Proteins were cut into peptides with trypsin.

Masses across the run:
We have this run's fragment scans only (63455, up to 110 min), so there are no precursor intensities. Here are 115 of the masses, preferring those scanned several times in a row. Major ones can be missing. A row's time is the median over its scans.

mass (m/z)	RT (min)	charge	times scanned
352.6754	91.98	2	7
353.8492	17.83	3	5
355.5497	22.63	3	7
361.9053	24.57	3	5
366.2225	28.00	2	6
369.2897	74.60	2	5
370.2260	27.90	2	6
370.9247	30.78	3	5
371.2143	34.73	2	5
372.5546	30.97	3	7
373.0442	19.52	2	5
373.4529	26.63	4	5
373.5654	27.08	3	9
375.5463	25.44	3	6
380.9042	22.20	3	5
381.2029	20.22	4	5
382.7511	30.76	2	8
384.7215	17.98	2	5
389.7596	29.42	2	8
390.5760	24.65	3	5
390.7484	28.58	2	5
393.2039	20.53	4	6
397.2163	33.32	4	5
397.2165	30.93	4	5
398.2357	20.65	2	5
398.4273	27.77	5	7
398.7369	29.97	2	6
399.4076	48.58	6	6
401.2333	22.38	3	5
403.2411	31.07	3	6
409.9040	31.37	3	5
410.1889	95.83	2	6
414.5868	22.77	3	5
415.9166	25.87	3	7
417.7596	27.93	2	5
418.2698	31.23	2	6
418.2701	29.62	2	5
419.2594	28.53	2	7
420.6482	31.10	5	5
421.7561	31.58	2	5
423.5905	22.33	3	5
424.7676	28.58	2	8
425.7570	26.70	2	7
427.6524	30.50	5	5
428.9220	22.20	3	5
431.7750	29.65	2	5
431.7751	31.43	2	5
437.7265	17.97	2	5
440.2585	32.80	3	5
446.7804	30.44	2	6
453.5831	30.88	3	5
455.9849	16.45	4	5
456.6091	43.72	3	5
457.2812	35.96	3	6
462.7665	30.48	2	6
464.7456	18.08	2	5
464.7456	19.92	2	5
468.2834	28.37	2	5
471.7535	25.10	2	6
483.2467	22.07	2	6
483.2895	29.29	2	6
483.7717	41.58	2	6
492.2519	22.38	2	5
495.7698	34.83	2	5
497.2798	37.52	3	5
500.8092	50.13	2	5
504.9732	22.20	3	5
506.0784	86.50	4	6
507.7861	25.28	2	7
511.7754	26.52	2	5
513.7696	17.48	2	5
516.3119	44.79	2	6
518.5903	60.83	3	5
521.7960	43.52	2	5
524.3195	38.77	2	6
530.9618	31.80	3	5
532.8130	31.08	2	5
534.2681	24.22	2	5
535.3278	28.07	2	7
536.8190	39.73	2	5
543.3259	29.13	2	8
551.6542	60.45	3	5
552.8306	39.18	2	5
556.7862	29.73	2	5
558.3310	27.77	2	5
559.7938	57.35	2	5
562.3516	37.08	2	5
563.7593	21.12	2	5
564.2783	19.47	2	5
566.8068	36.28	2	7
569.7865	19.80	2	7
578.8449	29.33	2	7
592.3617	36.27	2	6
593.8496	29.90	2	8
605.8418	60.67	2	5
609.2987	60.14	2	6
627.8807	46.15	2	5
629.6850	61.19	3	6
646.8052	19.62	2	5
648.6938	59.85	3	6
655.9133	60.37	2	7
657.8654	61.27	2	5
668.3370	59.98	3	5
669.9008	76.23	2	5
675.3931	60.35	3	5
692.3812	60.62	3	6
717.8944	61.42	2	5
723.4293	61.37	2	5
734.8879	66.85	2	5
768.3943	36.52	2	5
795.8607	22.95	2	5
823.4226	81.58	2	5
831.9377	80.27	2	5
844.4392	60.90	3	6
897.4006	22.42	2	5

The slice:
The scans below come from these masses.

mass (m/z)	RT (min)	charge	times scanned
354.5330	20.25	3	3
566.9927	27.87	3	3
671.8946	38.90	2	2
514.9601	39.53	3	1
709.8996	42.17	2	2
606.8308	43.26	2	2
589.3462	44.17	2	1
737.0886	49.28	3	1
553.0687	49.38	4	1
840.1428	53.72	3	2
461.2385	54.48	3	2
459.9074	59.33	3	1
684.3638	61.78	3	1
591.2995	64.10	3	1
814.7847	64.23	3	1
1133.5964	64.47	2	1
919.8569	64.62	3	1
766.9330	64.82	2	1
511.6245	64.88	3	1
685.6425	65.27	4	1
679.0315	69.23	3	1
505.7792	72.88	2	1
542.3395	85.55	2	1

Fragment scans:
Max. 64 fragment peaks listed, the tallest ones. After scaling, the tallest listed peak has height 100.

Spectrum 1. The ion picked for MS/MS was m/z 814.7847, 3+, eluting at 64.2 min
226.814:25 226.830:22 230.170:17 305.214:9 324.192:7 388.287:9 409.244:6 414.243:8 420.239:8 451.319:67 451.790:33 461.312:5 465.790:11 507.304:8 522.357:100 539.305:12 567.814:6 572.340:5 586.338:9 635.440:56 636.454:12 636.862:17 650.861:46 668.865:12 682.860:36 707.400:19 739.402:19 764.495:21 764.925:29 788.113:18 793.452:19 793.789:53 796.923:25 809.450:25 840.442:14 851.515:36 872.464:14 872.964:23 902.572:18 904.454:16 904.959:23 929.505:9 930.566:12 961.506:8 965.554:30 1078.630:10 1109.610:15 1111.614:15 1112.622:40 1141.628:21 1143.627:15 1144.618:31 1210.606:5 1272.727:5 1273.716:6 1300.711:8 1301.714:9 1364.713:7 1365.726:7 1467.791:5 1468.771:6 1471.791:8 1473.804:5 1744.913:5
Interpretation: [TMTpro]-RGELGIM[Oxidation]GTELNSELAK[TMTpro]
Conf.: secure, 99%
Next best: -
Fragment annotation:
- 451.319: y1
- 522.357: y2
- 635.440: y3
- 851.515: y5
- 965.554: y6
- 1078.630: y7
- 461.312: b1
- 324.192: b3 2+
- 409.244: b5 2+
- 930.566: b6
- 465.790: b6 2+
- 539.305: b7 2+
- 567.814: b8 2+
- 1364.713: b10
- 682.860: b10 2+
- 739.402: b11 2+
- 904.454: b14 2+
- 1300.711: b10-CH4SO
- 902.572: a6
- 793.452: parent-CH4SO 3+
- 305.214: cleaved tag
- 904.959: b14 2+ iso1
- 1301.714: b10-CH4SO iso1
- 1365.726: b10 iso1

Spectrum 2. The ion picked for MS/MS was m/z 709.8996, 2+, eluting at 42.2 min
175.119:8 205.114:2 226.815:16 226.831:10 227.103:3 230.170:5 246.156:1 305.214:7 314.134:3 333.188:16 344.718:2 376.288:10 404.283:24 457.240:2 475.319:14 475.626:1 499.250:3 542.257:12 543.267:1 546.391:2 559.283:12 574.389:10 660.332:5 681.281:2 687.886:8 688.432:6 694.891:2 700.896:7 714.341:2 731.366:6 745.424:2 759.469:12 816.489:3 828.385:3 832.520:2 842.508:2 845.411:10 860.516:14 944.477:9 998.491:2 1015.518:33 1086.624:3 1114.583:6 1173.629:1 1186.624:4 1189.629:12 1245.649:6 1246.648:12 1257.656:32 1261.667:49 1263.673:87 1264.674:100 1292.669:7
Interpretation: [TMTpro]-VAVNATPESAR
Conf.: secure, 99%
Next best: -
Fragment annotation:
- 175.119: y1
- 246.156: y2
- 333.188: y3
- 559.283: y5
- 660.332: y6
- 731.366: y7
- 845.411: y8
- 944.477: y9
- 1015.518: y10
- 404.283: b1
- 475.319: b2
- 574.389: b3
- 688.432: b4
- 759.469: b5
- 860.516: b6
- 542.257: y5-NH3
- 714.341: y7-NH3
- 828.385: y8-NH3
- 998.491: y10-NH3
- 842.508: b6-H2O
- 376.288: a1
- 546.391: a3
- 832.520: a6
- 700.896: parent-H2O 2+
- 314.134: int(PES)
- 305.214: cleaved tag

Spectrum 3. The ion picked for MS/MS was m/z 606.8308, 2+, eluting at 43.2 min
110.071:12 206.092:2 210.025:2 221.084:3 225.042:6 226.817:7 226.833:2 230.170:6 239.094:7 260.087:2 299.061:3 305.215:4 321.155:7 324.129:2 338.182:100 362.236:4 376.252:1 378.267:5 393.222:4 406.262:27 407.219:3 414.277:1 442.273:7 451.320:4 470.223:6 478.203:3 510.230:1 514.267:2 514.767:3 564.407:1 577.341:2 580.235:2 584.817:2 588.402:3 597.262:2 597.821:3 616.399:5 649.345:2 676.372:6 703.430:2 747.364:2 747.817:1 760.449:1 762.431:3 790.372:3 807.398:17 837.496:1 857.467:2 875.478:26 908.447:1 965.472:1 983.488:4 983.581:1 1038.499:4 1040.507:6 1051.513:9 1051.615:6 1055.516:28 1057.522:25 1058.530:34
Interpretation: [TMTpro]-TPISGDYR
Conf.: secure, 98%
Next best: -
Fragment annotation:
- 338.182: y2
- 510.230: y4
- 597.262: y5
- 807.398: y7
- 406.262: b1
- 616.399: b3
- 703.430: b4
- 760.449: b5
- 875.478: b6
- 321.155: y2-NH3
- 580.235: y5-NH3
- 790.372: y7-NH3
- 857.467: b6-H2O
- 378.267: a1
- 588.402: a3
- 597.821: parent-H2O 2+
- 260.087: int(SGD)
- 470.223: int(PISGD)
- 305.215: cleaved tag

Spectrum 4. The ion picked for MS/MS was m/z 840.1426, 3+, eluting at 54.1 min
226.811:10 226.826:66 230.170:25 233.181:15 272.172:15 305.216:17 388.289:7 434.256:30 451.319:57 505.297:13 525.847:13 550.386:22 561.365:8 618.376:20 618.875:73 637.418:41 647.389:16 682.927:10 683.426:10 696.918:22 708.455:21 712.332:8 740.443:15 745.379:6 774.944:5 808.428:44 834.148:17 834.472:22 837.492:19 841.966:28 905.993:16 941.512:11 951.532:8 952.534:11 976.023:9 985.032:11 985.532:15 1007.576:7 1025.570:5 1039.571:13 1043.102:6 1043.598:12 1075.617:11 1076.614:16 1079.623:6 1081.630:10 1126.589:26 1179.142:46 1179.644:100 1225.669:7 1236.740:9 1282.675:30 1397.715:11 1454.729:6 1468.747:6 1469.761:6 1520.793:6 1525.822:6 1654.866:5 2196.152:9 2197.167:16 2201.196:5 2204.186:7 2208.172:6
Interpretation: [TMTpro]-EALK[TMTpro]ANGVSSDEASVK[TMTpro] as its M+1 isotope
Conf.: probable, 90%
Next best: -
Fragment annotation:
- 451.319: y1
- 550.386: y2
- 637.418: y3
- 708.455: y4
- 837.492: y5
- 952.534: y6
- 1039.571: y7
- 1126.589: y8
- 1225.669: y9
- 1282.675: y10
- 434.256: b1
- 505.297: b2
- 618.376: b3
- 525.847: b4 2+
- 561.365: b5 2+
- 941.512: y13-H2O 2+
- 774.944: b10-NH3 2+
- 976.023: b14-NH3 2+
- 1025.570: b15-NH3 2+
- 834.148: parent-NH3 3+
- 305.216: cleaved tag

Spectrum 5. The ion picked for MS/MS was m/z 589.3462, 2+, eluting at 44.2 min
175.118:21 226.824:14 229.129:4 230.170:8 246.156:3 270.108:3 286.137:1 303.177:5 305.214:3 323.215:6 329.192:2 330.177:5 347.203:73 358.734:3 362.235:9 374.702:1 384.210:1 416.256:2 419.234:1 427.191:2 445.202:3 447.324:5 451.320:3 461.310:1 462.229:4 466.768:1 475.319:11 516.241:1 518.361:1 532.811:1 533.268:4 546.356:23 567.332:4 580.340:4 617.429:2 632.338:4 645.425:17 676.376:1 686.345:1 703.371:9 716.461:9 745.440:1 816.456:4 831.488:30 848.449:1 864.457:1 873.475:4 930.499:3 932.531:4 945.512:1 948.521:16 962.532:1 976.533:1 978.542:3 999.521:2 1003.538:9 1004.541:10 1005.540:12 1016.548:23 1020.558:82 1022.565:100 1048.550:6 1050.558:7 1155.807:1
Interpretation: [TMTpro]-GIAVADTAR
Conf.: secure, 99%
Next best: -
Fragment annotation:
- 175.118: y1
- 246.156: y2
- 347.203: y3
- 462.229: y4
- 533.268: y5
- 632.338: y6
- 703.371: y7
- 816.456: y8
- 362.235: b1
- 475.319: b2
- 546.356: b3
- 645.425: b4
- 716.461: b5
- 831.488: b6
- 932.531: b7
- 229.129: y2-NH3
- 329.192: y3-H2O
- 330.177: y3-NH3
- 445.202: y4-NH3
- 516.241: y5-NH3
- 686.345: y7-NH3
- 447.324: a2
- 518.361: a3
- 617.429: a4
- 580.340: parent-H2O 2+
- 286.137: int(VAD)
- 305.214: cleaved tag

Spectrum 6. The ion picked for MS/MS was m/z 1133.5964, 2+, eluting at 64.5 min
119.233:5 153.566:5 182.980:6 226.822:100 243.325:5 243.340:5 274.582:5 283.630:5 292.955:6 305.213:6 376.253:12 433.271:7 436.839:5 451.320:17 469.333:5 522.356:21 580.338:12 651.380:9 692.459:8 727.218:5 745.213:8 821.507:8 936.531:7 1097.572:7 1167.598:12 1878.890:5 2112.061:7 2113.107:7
Interpretation: [TMTpro]-AGFATSQEAYDEAVAK[TMTpro]
Conf.: secure, 99%
Next best: -
Fragment annotation:
- 451.320: y1
- 522.356: y2
- 692.459: y4
- 821.507: y5
- 936.531: y6
- 376.253: b1
- 433.271: b2
- 580.338: b3
- 651.380: b4
- 1167.598: b9
- 305.213: cleaved tag

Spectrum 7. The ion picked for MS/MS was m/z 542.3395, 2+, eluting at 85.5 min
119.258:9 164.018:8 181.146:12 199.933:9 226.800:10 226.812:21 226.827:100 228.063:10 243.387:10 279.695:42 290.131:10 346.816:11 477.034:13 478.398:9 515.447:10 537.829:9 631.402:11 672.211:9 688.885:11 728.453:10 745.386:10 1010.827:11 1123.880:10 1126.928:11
Interpretation: not identified

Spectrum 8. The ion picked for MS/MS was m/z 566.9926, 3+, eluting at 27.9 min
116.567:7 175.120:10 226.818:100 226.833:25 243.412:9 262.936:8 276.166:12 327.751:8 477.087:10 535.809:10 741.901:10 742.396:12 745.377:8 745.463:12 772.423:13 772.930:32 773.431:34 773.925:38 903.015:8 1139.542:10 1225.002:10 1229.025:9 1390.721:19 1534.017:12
Interpretation: not identified

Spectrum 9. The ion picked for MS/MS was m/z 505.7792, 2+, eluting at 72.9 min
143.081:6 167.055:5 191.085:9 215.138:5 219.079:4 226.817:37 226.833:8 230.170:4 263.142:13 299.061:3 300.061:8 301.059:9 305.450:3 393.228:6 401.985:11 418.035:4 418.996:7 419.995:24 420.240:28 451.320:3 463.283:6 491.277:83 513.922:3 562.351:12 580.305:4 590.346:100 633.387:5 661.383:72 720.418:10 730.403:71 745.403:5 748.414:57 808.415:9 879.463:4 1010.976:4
Interpretation: [TMTpro]-DAVASML
Conf.: uncertain, 50%
Next best: [TMTpro]-DAVASMI [uncertain, 50%]
Fragment annotation (first sequence):
- 263.142: y2
- 420.240: b1
- 491.277: b2
- 590.346: b3
- 661.383: b4
- 748.414: b5
- 730.403: b5-H2O
- 463.283: a2
- 562.351: a3
- 633.387: a4
- 720.418: a5
- 191.085: int(SM-CO)
- 219.079: int(SM)

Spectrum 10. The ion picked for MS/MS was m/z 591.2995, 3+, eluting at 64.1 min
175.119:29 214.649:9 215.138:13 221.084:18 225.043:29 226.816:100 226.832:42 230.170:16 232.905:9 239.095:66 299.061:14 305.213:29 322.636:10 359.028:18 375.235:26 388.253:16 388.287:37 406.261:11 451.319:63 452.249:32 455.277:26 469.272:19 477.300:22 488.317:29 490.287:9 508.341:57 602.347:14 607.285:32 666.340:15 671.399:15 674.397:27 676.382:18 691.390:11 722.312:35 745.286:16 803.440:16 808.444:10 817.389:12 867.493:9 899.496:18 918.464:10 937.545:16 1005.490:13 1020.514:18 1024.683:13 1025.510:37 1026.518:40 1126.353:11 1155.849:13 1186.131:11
Interpretation: [TMTpro]-M[Oxidation]VDTSDEWIVTR
Conf.: secure, 99%
Next best: -
Fragment annotation:
- 175.119: y1
- 375.235: y3
- 488.317: y4
- 674.397: y5
- 803.440: y6
- 918.464: y7
- 1005.490: y8
- 452.249: b1
- 666.340: b3
- 602.347: b3-CH4SO
- 305.213: cleaved tag

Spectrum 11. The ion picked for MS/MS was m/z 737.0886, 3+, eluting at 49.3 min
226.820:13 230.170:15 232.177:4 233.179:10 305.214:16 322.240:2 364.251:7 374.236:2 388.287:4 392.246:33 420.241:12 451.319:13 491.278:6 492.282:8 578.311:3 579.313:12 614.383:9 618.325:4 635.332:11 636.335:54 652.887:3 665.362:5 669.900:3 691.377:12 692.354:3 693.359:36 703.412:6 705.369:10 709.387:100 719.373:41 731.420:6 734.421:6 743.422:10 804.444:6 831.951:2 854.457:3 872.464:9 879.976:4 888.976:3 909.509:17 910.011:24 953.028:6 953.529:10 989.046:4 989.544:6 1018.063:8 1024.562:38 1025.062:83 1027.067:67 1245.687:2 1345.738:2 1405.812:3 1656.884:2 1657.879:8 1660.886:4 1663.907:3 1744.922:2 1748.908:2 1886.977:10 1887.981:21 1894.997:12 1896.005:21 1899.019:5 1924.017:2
Interpretation: [TMTpro]-SPSEVTK[TMTpro]EEYK[TMTpro]
Conf.: secure, 99%
Next best: -
Fragment annotation:
- 451.319: y1
- 614.383: y2
- 743.422: y3
- 872.464: y4
- 652.887: y5 2+
- 1405.812: y6
- 703.412: y6 2+
- 909.509: y10 2+
- 392.246: b1
- 705.369: b4
- 804.444: b5
- 879.976: b10 2+
- 854.457: y4-H2O
- 364.251: a1
- 731.420: parent-NH3 3+
- 305.214: cleaved tag
- 910.011: y10 2+ iso1

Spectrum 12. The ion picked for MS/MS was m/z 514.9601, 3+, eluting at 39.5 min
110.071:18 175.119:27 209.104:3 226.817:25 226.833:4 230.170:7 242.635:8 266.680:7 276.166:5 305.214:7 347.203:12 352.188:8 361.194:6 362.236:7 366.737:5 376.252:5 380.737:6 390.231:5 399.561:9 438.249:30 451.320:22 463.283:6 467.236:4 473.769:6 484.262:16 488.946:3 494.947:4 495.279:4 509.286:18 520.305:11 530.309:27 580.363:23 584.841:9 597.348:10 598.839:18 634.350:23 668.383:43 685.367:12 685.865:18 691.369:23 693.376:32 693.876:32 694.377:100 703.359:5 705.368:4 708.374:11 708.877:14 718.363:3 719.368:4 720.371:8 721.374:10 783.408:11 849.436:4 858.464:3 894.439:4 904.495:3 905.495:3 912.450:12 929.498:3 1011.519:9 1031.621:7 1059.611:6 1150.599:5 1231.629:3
Interpretation: [TMTpro]-ARVEDALHATR
Conf.: secure, 99%
Next best: -
Fragment annotation:
- 175.119: y1
- 276.166: y2
- 347.203: y3
- 484.262: y4
- 242.635: y4 2+
- 597.348: y5
- 668.383: y6
- 783.408: y7
- 912.450: y8
- 1011.519: y9
- 376.252: b1
- 266.680: b2 2+
- 380.737: b4 2+
- 438.249: b5 2+
- 473.769: b6 2+
- 1059.611: b7
- 530.309: b7 2+
- 598.839: b8 2+
- 467.236: y4-NH3
- 894.439: y8-H2O
- 1150.599: y10-NH3
- 858.464: b5-NH3
- 929.498: b6-NH3
- 1031.621: a7
- 509.286: parent-NH3 3+
- 209.104: int(HA)
- 110.071: immonium H
- 305.214: cleaved tag

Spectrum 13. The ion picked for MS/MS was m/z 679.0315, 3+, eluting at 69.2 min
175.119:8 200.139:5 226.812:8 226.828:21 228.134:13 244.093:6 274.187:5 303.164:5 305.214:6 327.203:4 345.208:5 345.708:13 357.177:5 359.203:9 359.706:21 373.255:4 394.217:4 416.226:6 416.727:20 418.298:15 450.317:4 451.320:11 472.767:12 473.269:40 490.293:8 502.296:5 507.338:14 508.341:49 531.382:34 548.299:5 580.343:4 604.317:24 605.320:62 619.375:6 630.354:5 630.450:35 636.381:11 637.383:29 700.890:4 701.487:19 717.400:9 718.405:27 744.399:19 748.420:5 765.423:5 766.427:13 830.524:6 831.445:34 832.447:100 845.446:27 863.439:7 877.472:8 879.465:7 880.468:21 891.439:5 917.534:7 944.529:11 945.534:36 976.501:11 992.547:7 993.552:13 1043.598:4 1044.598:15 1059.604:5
Interpretation: [TMTpro]-ILVAEDNMTNQEVVR
Conf.: secure, 99%
Next best: -
Fragment annotation:
- 175.119: y1
- 274.187: y2
- 373.255: y3
- 502.296: y4
- 630.354: y5
- 744.399: y6
- 845.446: y7
- 418.298: b1
- 531.382: b2
- 630.450: b3
- 701.487: b4
- 830.524: b5
- 1059.604: b7
- 357.177: int(QEV)
- 305.214: cleaved tag
Looks chimeric with: [TMTpro]-GQDINLVLNEEGK[TMTpro] (3+), giving y1 451.320, b2 490.293, y2 508.341, b3 605.320, y3 637.383, b4 718.405, y4 766.427, b5 832.447, y5 880.468, b6 945.534, y6 993.552, b7 1044.598

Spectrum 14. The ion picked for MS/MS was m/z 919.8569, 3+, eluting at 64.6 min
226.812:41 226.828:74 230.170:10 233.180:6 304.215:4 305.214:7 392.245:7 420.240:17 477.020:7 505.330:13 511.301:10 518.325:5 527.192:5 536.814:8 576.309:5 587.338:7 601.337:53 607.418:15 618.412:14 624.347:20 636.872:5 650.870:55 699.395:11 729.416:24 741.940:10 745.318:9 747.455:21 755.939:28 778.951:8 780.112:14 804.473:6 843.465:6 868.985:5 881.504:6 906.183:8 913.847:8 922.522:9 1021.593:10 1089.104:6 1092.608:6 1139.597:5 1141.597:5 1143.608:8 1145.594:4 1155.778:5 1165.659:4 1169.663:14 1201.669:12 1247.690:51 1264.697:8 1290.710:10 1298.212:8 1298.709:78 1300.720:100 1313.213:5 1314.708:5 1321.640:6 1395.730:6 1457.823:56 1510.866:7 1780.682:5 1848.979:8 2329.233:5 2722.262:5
Interpretation: [TMTpro]-DGK[TMTpro]YEVPLPEVGEEK[TMTpro]R
Conf.: secure, 99%
Next best: -
Fragment annotation:
- 607.418: y2
- 304.215: y2 2+
- 922.522: y5
- 1021.593: y6
- 511.301: y6 2+
- 1247.690: y8
- 624.347: y8 2+
- 1457.823: y10
- 729.416: y10 2+
- 778.951: y11 2+
- 843.465: y12 2+
- 1848.979: y13
- 1169.663: y15 2+
- 780.112: y15 3+
- 420.240: b1
- 536.814: b4 2+
- 1201.669: b5
- 601.337: b5 2+
- 1300.720: b6
- 650.870: b6 2+
- 699.395: b7 2+
- 1510.866: b8
- 755.939: b8 2+
- 804.473: b9 2+
- 868.985: b10 2+
- 392.245: a1
- 913.847: parent-H2O 3+
- 305.214: cleaved tag

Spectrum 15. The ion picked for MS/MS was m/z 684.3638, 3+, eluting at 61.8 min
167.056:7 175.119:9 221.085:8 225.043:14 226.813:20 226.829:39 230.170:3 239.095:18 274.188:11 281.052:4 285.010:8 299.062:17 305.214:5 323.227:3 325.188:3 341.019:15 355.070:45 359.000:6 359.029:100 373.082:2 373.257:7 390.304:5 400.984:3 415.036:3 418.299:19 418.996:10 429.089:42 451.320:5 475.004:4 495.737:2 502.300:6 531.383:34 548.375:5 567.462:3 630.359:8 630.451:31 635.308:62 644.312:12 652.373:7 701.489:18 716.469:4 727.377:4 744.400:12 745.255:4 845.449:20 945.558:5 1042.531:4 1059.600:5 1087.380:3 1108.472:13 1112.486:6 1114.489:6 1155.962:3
Relative to scan 13, the neutral mass is about 16.00 Da heavier. Recurring here: scan 13's b7, y1, y2, y3, y4, y5, y6 and y7.
Interpretation: [TMTpro]-ILVAEDNM[Oxidation]TNQEVVR
Conf.: secure, 99%
Next best: -
Fragment annotation:
- 175.119: y1
- 274.188: y2
- 373.257: y3
- 502.300: y4
- 630.359: y5
- 744.400: y6
- 845.449: y7
- 418.299: b1
- 531.383: b2
- 630.451: b3
- 701.489: b4
- 945.558: b6
- 1059.600: b7
- 727.377: y6-NH3
- 1042.531: y9-CH4SO
- 390.304: a1
- 305.214: cleaved tag

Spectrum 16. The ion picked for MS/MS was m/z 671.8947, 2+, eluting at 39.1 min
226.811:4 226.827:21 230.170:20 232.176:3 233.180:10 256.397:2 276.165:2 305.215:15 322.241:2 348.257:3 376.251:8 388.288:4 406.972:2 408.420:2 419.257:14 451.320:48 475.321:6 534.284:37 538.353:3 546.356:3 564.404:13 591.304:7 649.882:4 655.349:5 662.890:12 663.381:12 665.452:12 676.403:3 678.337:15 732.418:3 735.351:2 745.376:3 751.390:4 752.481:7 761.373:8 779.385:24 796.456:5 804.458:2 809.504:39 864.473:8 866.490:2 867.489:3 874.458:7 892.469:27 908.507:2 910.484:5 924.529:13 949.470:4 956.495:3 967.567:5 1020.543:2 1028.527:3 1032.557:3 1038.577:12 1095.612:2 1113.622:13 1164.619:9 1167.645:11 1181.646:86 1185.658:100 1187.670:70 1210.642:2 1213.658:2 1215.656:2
Interpretation: [TMTpro]-NDGSTIK[TMTpro]
Conf.: secure, 99%
Next best: -
Fragment annotation:
- 451.320: y1
- 564.404: y2
- 665.452: y3
- 752.481: y4
- 809.504: y5
- 924.529: y6
- 419.257: b1
- 534.284: b2
- 591.304: b3
- 678.337: b4
- 779.385: b5
- 892.469: b6
- 761.373: b5-H2O
- 874.458: b6-H2O
- 751.390: a5
- 864.473: a6
- 662.890: parent-H2O 2+
- 663.381: parent-NH3 2+
- 305.215: cleaved tag

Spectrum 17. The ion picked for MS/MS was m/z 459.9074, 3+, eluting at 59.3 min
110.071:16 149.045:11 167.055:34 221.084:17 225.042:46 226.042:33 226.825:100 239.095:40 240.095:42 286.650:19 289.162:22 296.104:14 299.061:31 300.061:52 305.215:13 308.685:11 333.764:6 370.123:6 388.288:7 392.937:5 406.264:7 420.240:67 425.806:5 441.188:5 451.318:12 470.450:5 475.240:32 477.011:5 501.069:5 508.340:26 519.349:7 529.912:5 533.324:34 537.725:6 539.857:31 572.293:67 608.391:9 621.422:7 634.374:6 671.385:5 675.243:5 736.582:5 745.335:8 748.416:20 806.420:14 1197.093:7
Interpretation: [TMTpro]-DLTGDPWGGR
Conf.: secure, 99%
Next best: -
Fragment annotation:
- 289.162: y3
- 475.240: y4
- 572.293: y5
- 286.650: y5 2+
- 420.240: b1
- 533.324: b2
- 634.374: b3
- 806.420: b5
- 305.215: cleaved tag

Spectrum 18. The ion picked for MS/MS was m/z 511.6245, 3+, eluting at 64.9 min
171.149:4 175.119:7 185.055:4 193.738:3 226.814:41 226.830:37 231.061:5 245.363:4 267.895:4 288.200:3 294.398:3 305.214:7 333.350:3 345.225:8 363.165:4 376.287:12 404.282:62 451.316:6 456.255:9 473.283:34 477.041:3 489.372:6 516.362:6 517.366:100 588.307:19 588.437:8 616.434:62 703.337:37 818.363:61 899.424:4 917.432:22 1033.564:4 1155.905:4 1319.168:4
Interpretation: [TMTpro]-VLVVDDDQGLR
Conf.: secure, 99%
Next best: -
Fragment annotation:
- 175.119: y1
- 288.200: y2
- 345.225: y3
- 473.283: y4
- 588.307: y5
- 703.337: y6
- 818.363: y7
- 917.432: y8
- 404.282: b1
- 517.366: b2
- 616.434: b3
- 456.255: y4-NH3
- 899.424: y8-H2O
- 376.287: a1
- 489.372: a2
- 588.437: a3
- 231.061: int(DD)
- 305.214: cleaved tag

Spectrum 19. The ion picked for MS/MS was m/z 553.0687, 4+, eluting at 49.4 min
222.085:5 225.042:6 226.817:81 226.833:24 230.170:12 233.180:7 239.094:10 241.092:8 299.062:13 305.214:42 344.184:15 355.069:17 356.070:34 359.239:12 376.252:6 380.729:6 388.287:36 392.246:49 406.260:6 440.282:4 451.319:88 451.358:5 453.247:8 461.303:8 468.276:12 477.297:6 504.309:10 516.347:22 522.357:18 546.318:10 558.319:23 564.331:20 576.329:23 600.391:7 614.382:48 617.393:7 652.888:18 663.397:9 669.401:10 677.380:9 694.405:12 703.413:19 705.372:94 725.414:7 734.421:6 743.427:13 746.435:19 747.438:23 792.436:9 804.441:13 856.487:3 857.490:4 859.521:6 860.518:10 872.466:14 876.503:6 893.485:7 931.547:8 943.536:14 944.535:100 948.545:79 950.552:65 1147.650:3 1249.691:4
The same neutral mass as scan 11, at another charge and at about the same time. Recurring here: that scan's b4, b5, y1, y2, y3, y4, y5 2+ and y6 2+.
Interpretation: [TMTpro]-SPSEVTK[TMTpro]EEYK[TMTpro]
Conf.: secure, 99%
Next best: -
Fragment annotation:
- 451.319: y1
- 614.382: y2
- 743.427: y3
- 872.466: y4
- 652.888: y5 2+
- 703.413: y6 2+
- 392.246: b1
- 576.329: b3
- 705.372: b4
- 804.441: b5
- 669.401: b7 2+
- 725.414: y3-H2O
- 694.405: y6-H2O 2+
- 558.319: b3-H2O
- 461.303: a2
- 677.380: a4
- 663.397: int(TK[TMTpro]E)
- 792.436: int(TK[TMTpro]EE)
- 305.214: cleaved tag
Looks chimeric with: [TMTpro]-AQLEIAR (2+), giving y3 359.239, b2 504.309, b3 617.393, b4 746.435, b5 859.521

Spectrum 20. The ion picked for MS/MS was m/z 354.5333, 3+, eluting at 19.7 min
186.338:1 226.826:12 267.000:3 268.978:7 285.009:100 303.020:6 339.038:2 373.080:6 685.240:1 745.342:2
Interpretation: unknown

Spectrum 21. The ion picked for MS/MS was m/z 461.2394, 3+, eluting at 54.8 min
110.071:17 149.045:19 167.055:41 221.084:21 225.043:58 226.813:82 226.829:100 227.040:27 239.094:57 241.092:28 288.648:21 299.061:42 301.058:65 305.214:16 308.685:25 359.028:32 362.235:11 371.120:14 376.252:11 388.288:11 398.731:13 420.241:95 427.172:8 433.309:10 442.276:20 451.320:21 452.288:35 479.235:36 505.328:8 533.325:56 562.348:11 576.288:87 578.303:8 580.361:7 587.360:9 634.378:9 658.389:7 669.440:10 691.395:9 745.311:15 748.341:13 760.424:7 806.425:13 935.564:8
Against scan 17, the neutral mass is about 4.00 Da heavier. Recurring here: that scan's b1, b2, b3 and b5. Moved by the same mass, divided by the ion's charge: scan 17's y4 to 479.235, y5 to 576.288, y5 2+ to 288.648.
Interpretation: [TMTpro]-DLTGDPW[Trp->Kynurenin]GGR
Conf.: probable, 85%
Next best: -
Fragment annotation:
- 479.235: y4
- 576.288: y5
- 288.648: y5 2+
- 748.341: y7
- 420.241: b1
- 533.325: b2
- 634.378: b3
- 691.395: b4
- 806.425: b5
- 505.328: a2
- 305.214: cleaved tag

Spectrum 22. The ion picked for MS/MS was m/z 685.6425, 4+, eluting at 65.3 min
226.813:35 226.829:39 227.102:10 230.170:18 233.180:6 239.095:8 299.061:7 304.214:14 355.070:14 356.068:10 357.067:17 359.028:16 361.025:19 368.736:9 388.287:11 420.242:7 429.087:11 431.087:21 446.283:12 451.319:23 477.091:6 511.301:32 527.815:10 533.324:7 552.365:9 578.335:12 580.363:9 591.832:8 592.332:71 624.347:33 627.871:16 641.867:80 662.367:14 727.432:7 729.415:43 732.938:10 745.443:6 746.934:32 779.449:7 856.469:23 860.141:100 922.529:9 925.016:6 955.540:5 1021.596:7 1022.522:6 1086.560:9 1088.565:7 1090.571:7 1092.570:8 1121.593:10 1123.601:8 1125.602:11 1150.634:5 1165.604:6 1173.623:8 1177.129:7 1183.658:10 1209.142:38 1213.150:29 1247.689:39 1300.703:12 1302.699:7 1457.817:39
Relative to scan 14, this peptide measures about 18.01 Da lighter. Recurring here: that scan's y2 2+, y5, y6, y6 2+, y8, y8 2+, y10 and y10 2+. Shifted by that mass, divided by the ion's charge: scan 14's b4 2+ to 527.815, b5 to 1183.658, b5 2+ to 592.332, b6 2+ to 641.867, b8 2+ to 746.934.
Interpretation: [TMTpro]-D[Dehydrated]GK[TMTpro]YEVPLPEVGEEK[TMTpro]R
Conf.: favoured, 75%
Next best: -
Fragment annotation:
- 304.214: y2 2+
- 368.736: y3 2+
- 922.529: y5
- 1021.596: y6
- 511.301: y6 2+
- 1150.634: y7
- 1247.689: y8
- 624.347: y8 2+
- 1457.817: y10
- 729.415: y10 2+
- 925.016: y13 2+
- 446.283: b3 2+
- 527.815: b4 2+
- 1183.658: b5
- 592.332: b5 2+
- 641.867: b6 2+
- 746.934: b8 2+

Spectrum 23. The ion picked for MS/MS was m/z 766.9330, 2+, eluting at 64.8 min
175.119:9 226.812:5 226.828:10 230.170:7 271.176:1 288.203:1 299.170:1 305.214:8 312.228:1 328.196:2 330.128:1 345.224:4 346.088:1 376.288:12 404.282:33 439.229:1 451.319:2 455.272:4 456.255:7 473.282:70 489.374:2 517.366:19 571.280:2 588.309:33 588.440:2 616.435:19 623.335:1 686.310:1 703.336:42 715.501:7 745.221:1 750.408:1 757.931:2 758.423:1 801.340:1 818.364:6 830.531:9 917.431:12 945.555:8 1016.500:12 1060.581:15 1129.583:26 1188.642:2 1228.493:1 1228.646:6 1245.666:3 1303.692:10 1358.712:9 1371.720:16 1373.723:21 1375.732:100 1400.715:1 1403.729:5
The same neutral mass as scan 18, in a different charge state and at about the same time. The peaks in common include scan 18's y1, y2, y3, y4, y5, y6, y7 and y8.
Interpretation: [TMTpro]-VLVVDDDQGLR
Conf.: secure, 99%
Next best: -
Fragment annotation:
- 175.119: y1
- 288.203: y2
- 345.224: y3
- 473.282: y4
- 588.309: y5
- 703.336: y6
- 818.364: y7
- 917.431: y8
- 1016.500: y9
- 1129.583: y10
- 404.282: b1
- 517.366: b2
- 616.435: b3
- 715.501: b4
- 830.531: b5
- 945.555: b6
- 1060.581: b7
- 1188.642: b8
- 1245.666: b9
- 271.176: y2-NH3
- 328.196: y3-NH3
- 455.272: y4-H2O
- 456.255: y4-NH3
- 571.280: y5-NH3
- 686.310: y6-NH3
- 801.340: y7-NH3
- 1228.646: b9-NH3
- 376.288: a1
- 489.374: a2
- 588.440: a3
- 757.931: parent-H2O 2+
- 758.423: parent-NH3 2+
- 299.170: int(QGL)
- 312.228: int(LVV)
- 330.128: int(VDD)
- 346.088: int(DDD)
- 305.214: cleaved tag

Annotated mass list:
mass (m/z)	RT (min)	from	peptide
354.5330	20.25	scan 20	unknown
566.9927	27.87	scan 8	unknown
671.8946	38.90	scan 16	[TMTpro]-NDGSTIK[TMTpro]
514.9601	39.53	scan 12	[TMTpro]-ARVEDALHATR
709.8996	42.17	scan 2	[TMTpro]-VAVNATPESAR
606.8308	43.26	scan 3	[TMTpro]-TPISGDYR
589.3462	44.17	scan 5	[TMTpro]-GIAVADTAR
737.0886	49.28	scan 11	[TMTpro]-SPSEVTK[TMTpro]EEYK[TMTpro]
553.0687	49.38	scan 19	[TMTpro]-SPSEVTK[TMTpro]EEYK[TMTpro]
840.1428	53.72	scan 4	[TMTpro]-EALK[TMTpro]ANGVSSDEASVK[TMTpro] as its M+1 isotope
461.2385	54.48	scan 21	[TMTpro]-DLTGDPW[Trp->Kynurenin]GGR
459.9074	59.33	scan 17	[TMTpro]-DLTGDPWGGR
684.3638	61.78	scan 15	[TMTpro]-ILVAEDNM[Oxidation]TNQEVVR
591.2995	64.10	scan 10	[TMTpro]-M[Oxidation]VDTSDEWIVTR
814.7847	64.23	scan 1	[TMTpro]-RGELGIM[Oxidation]GTELNSELAK[TMTpro]
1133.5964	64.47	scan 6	[TMTpro]-AGFATSQEAYDEAVAK[TMTpro]
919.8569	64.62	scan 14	[TMTpro]-DGK[TMTpro]YEVPLPEVGEEK[TMTpro]R
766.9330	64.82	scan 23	[TMTpro]-VLVVDDDQGLR
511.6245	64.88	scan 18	[TMTpro]-VLVVDDDQGLR
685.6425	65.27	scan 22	[TMTpro]-D[Dehydrated]GK[TMTpro]YEVPLPEVGEEK[TMTpro]R (uncertain)
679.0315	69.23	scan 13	[TMTpro]-ILVAEDNMTNQEVVR
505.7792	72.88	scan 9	[TMTpro]-DAVASML (I or L uncertain)
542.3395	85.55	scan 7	unknown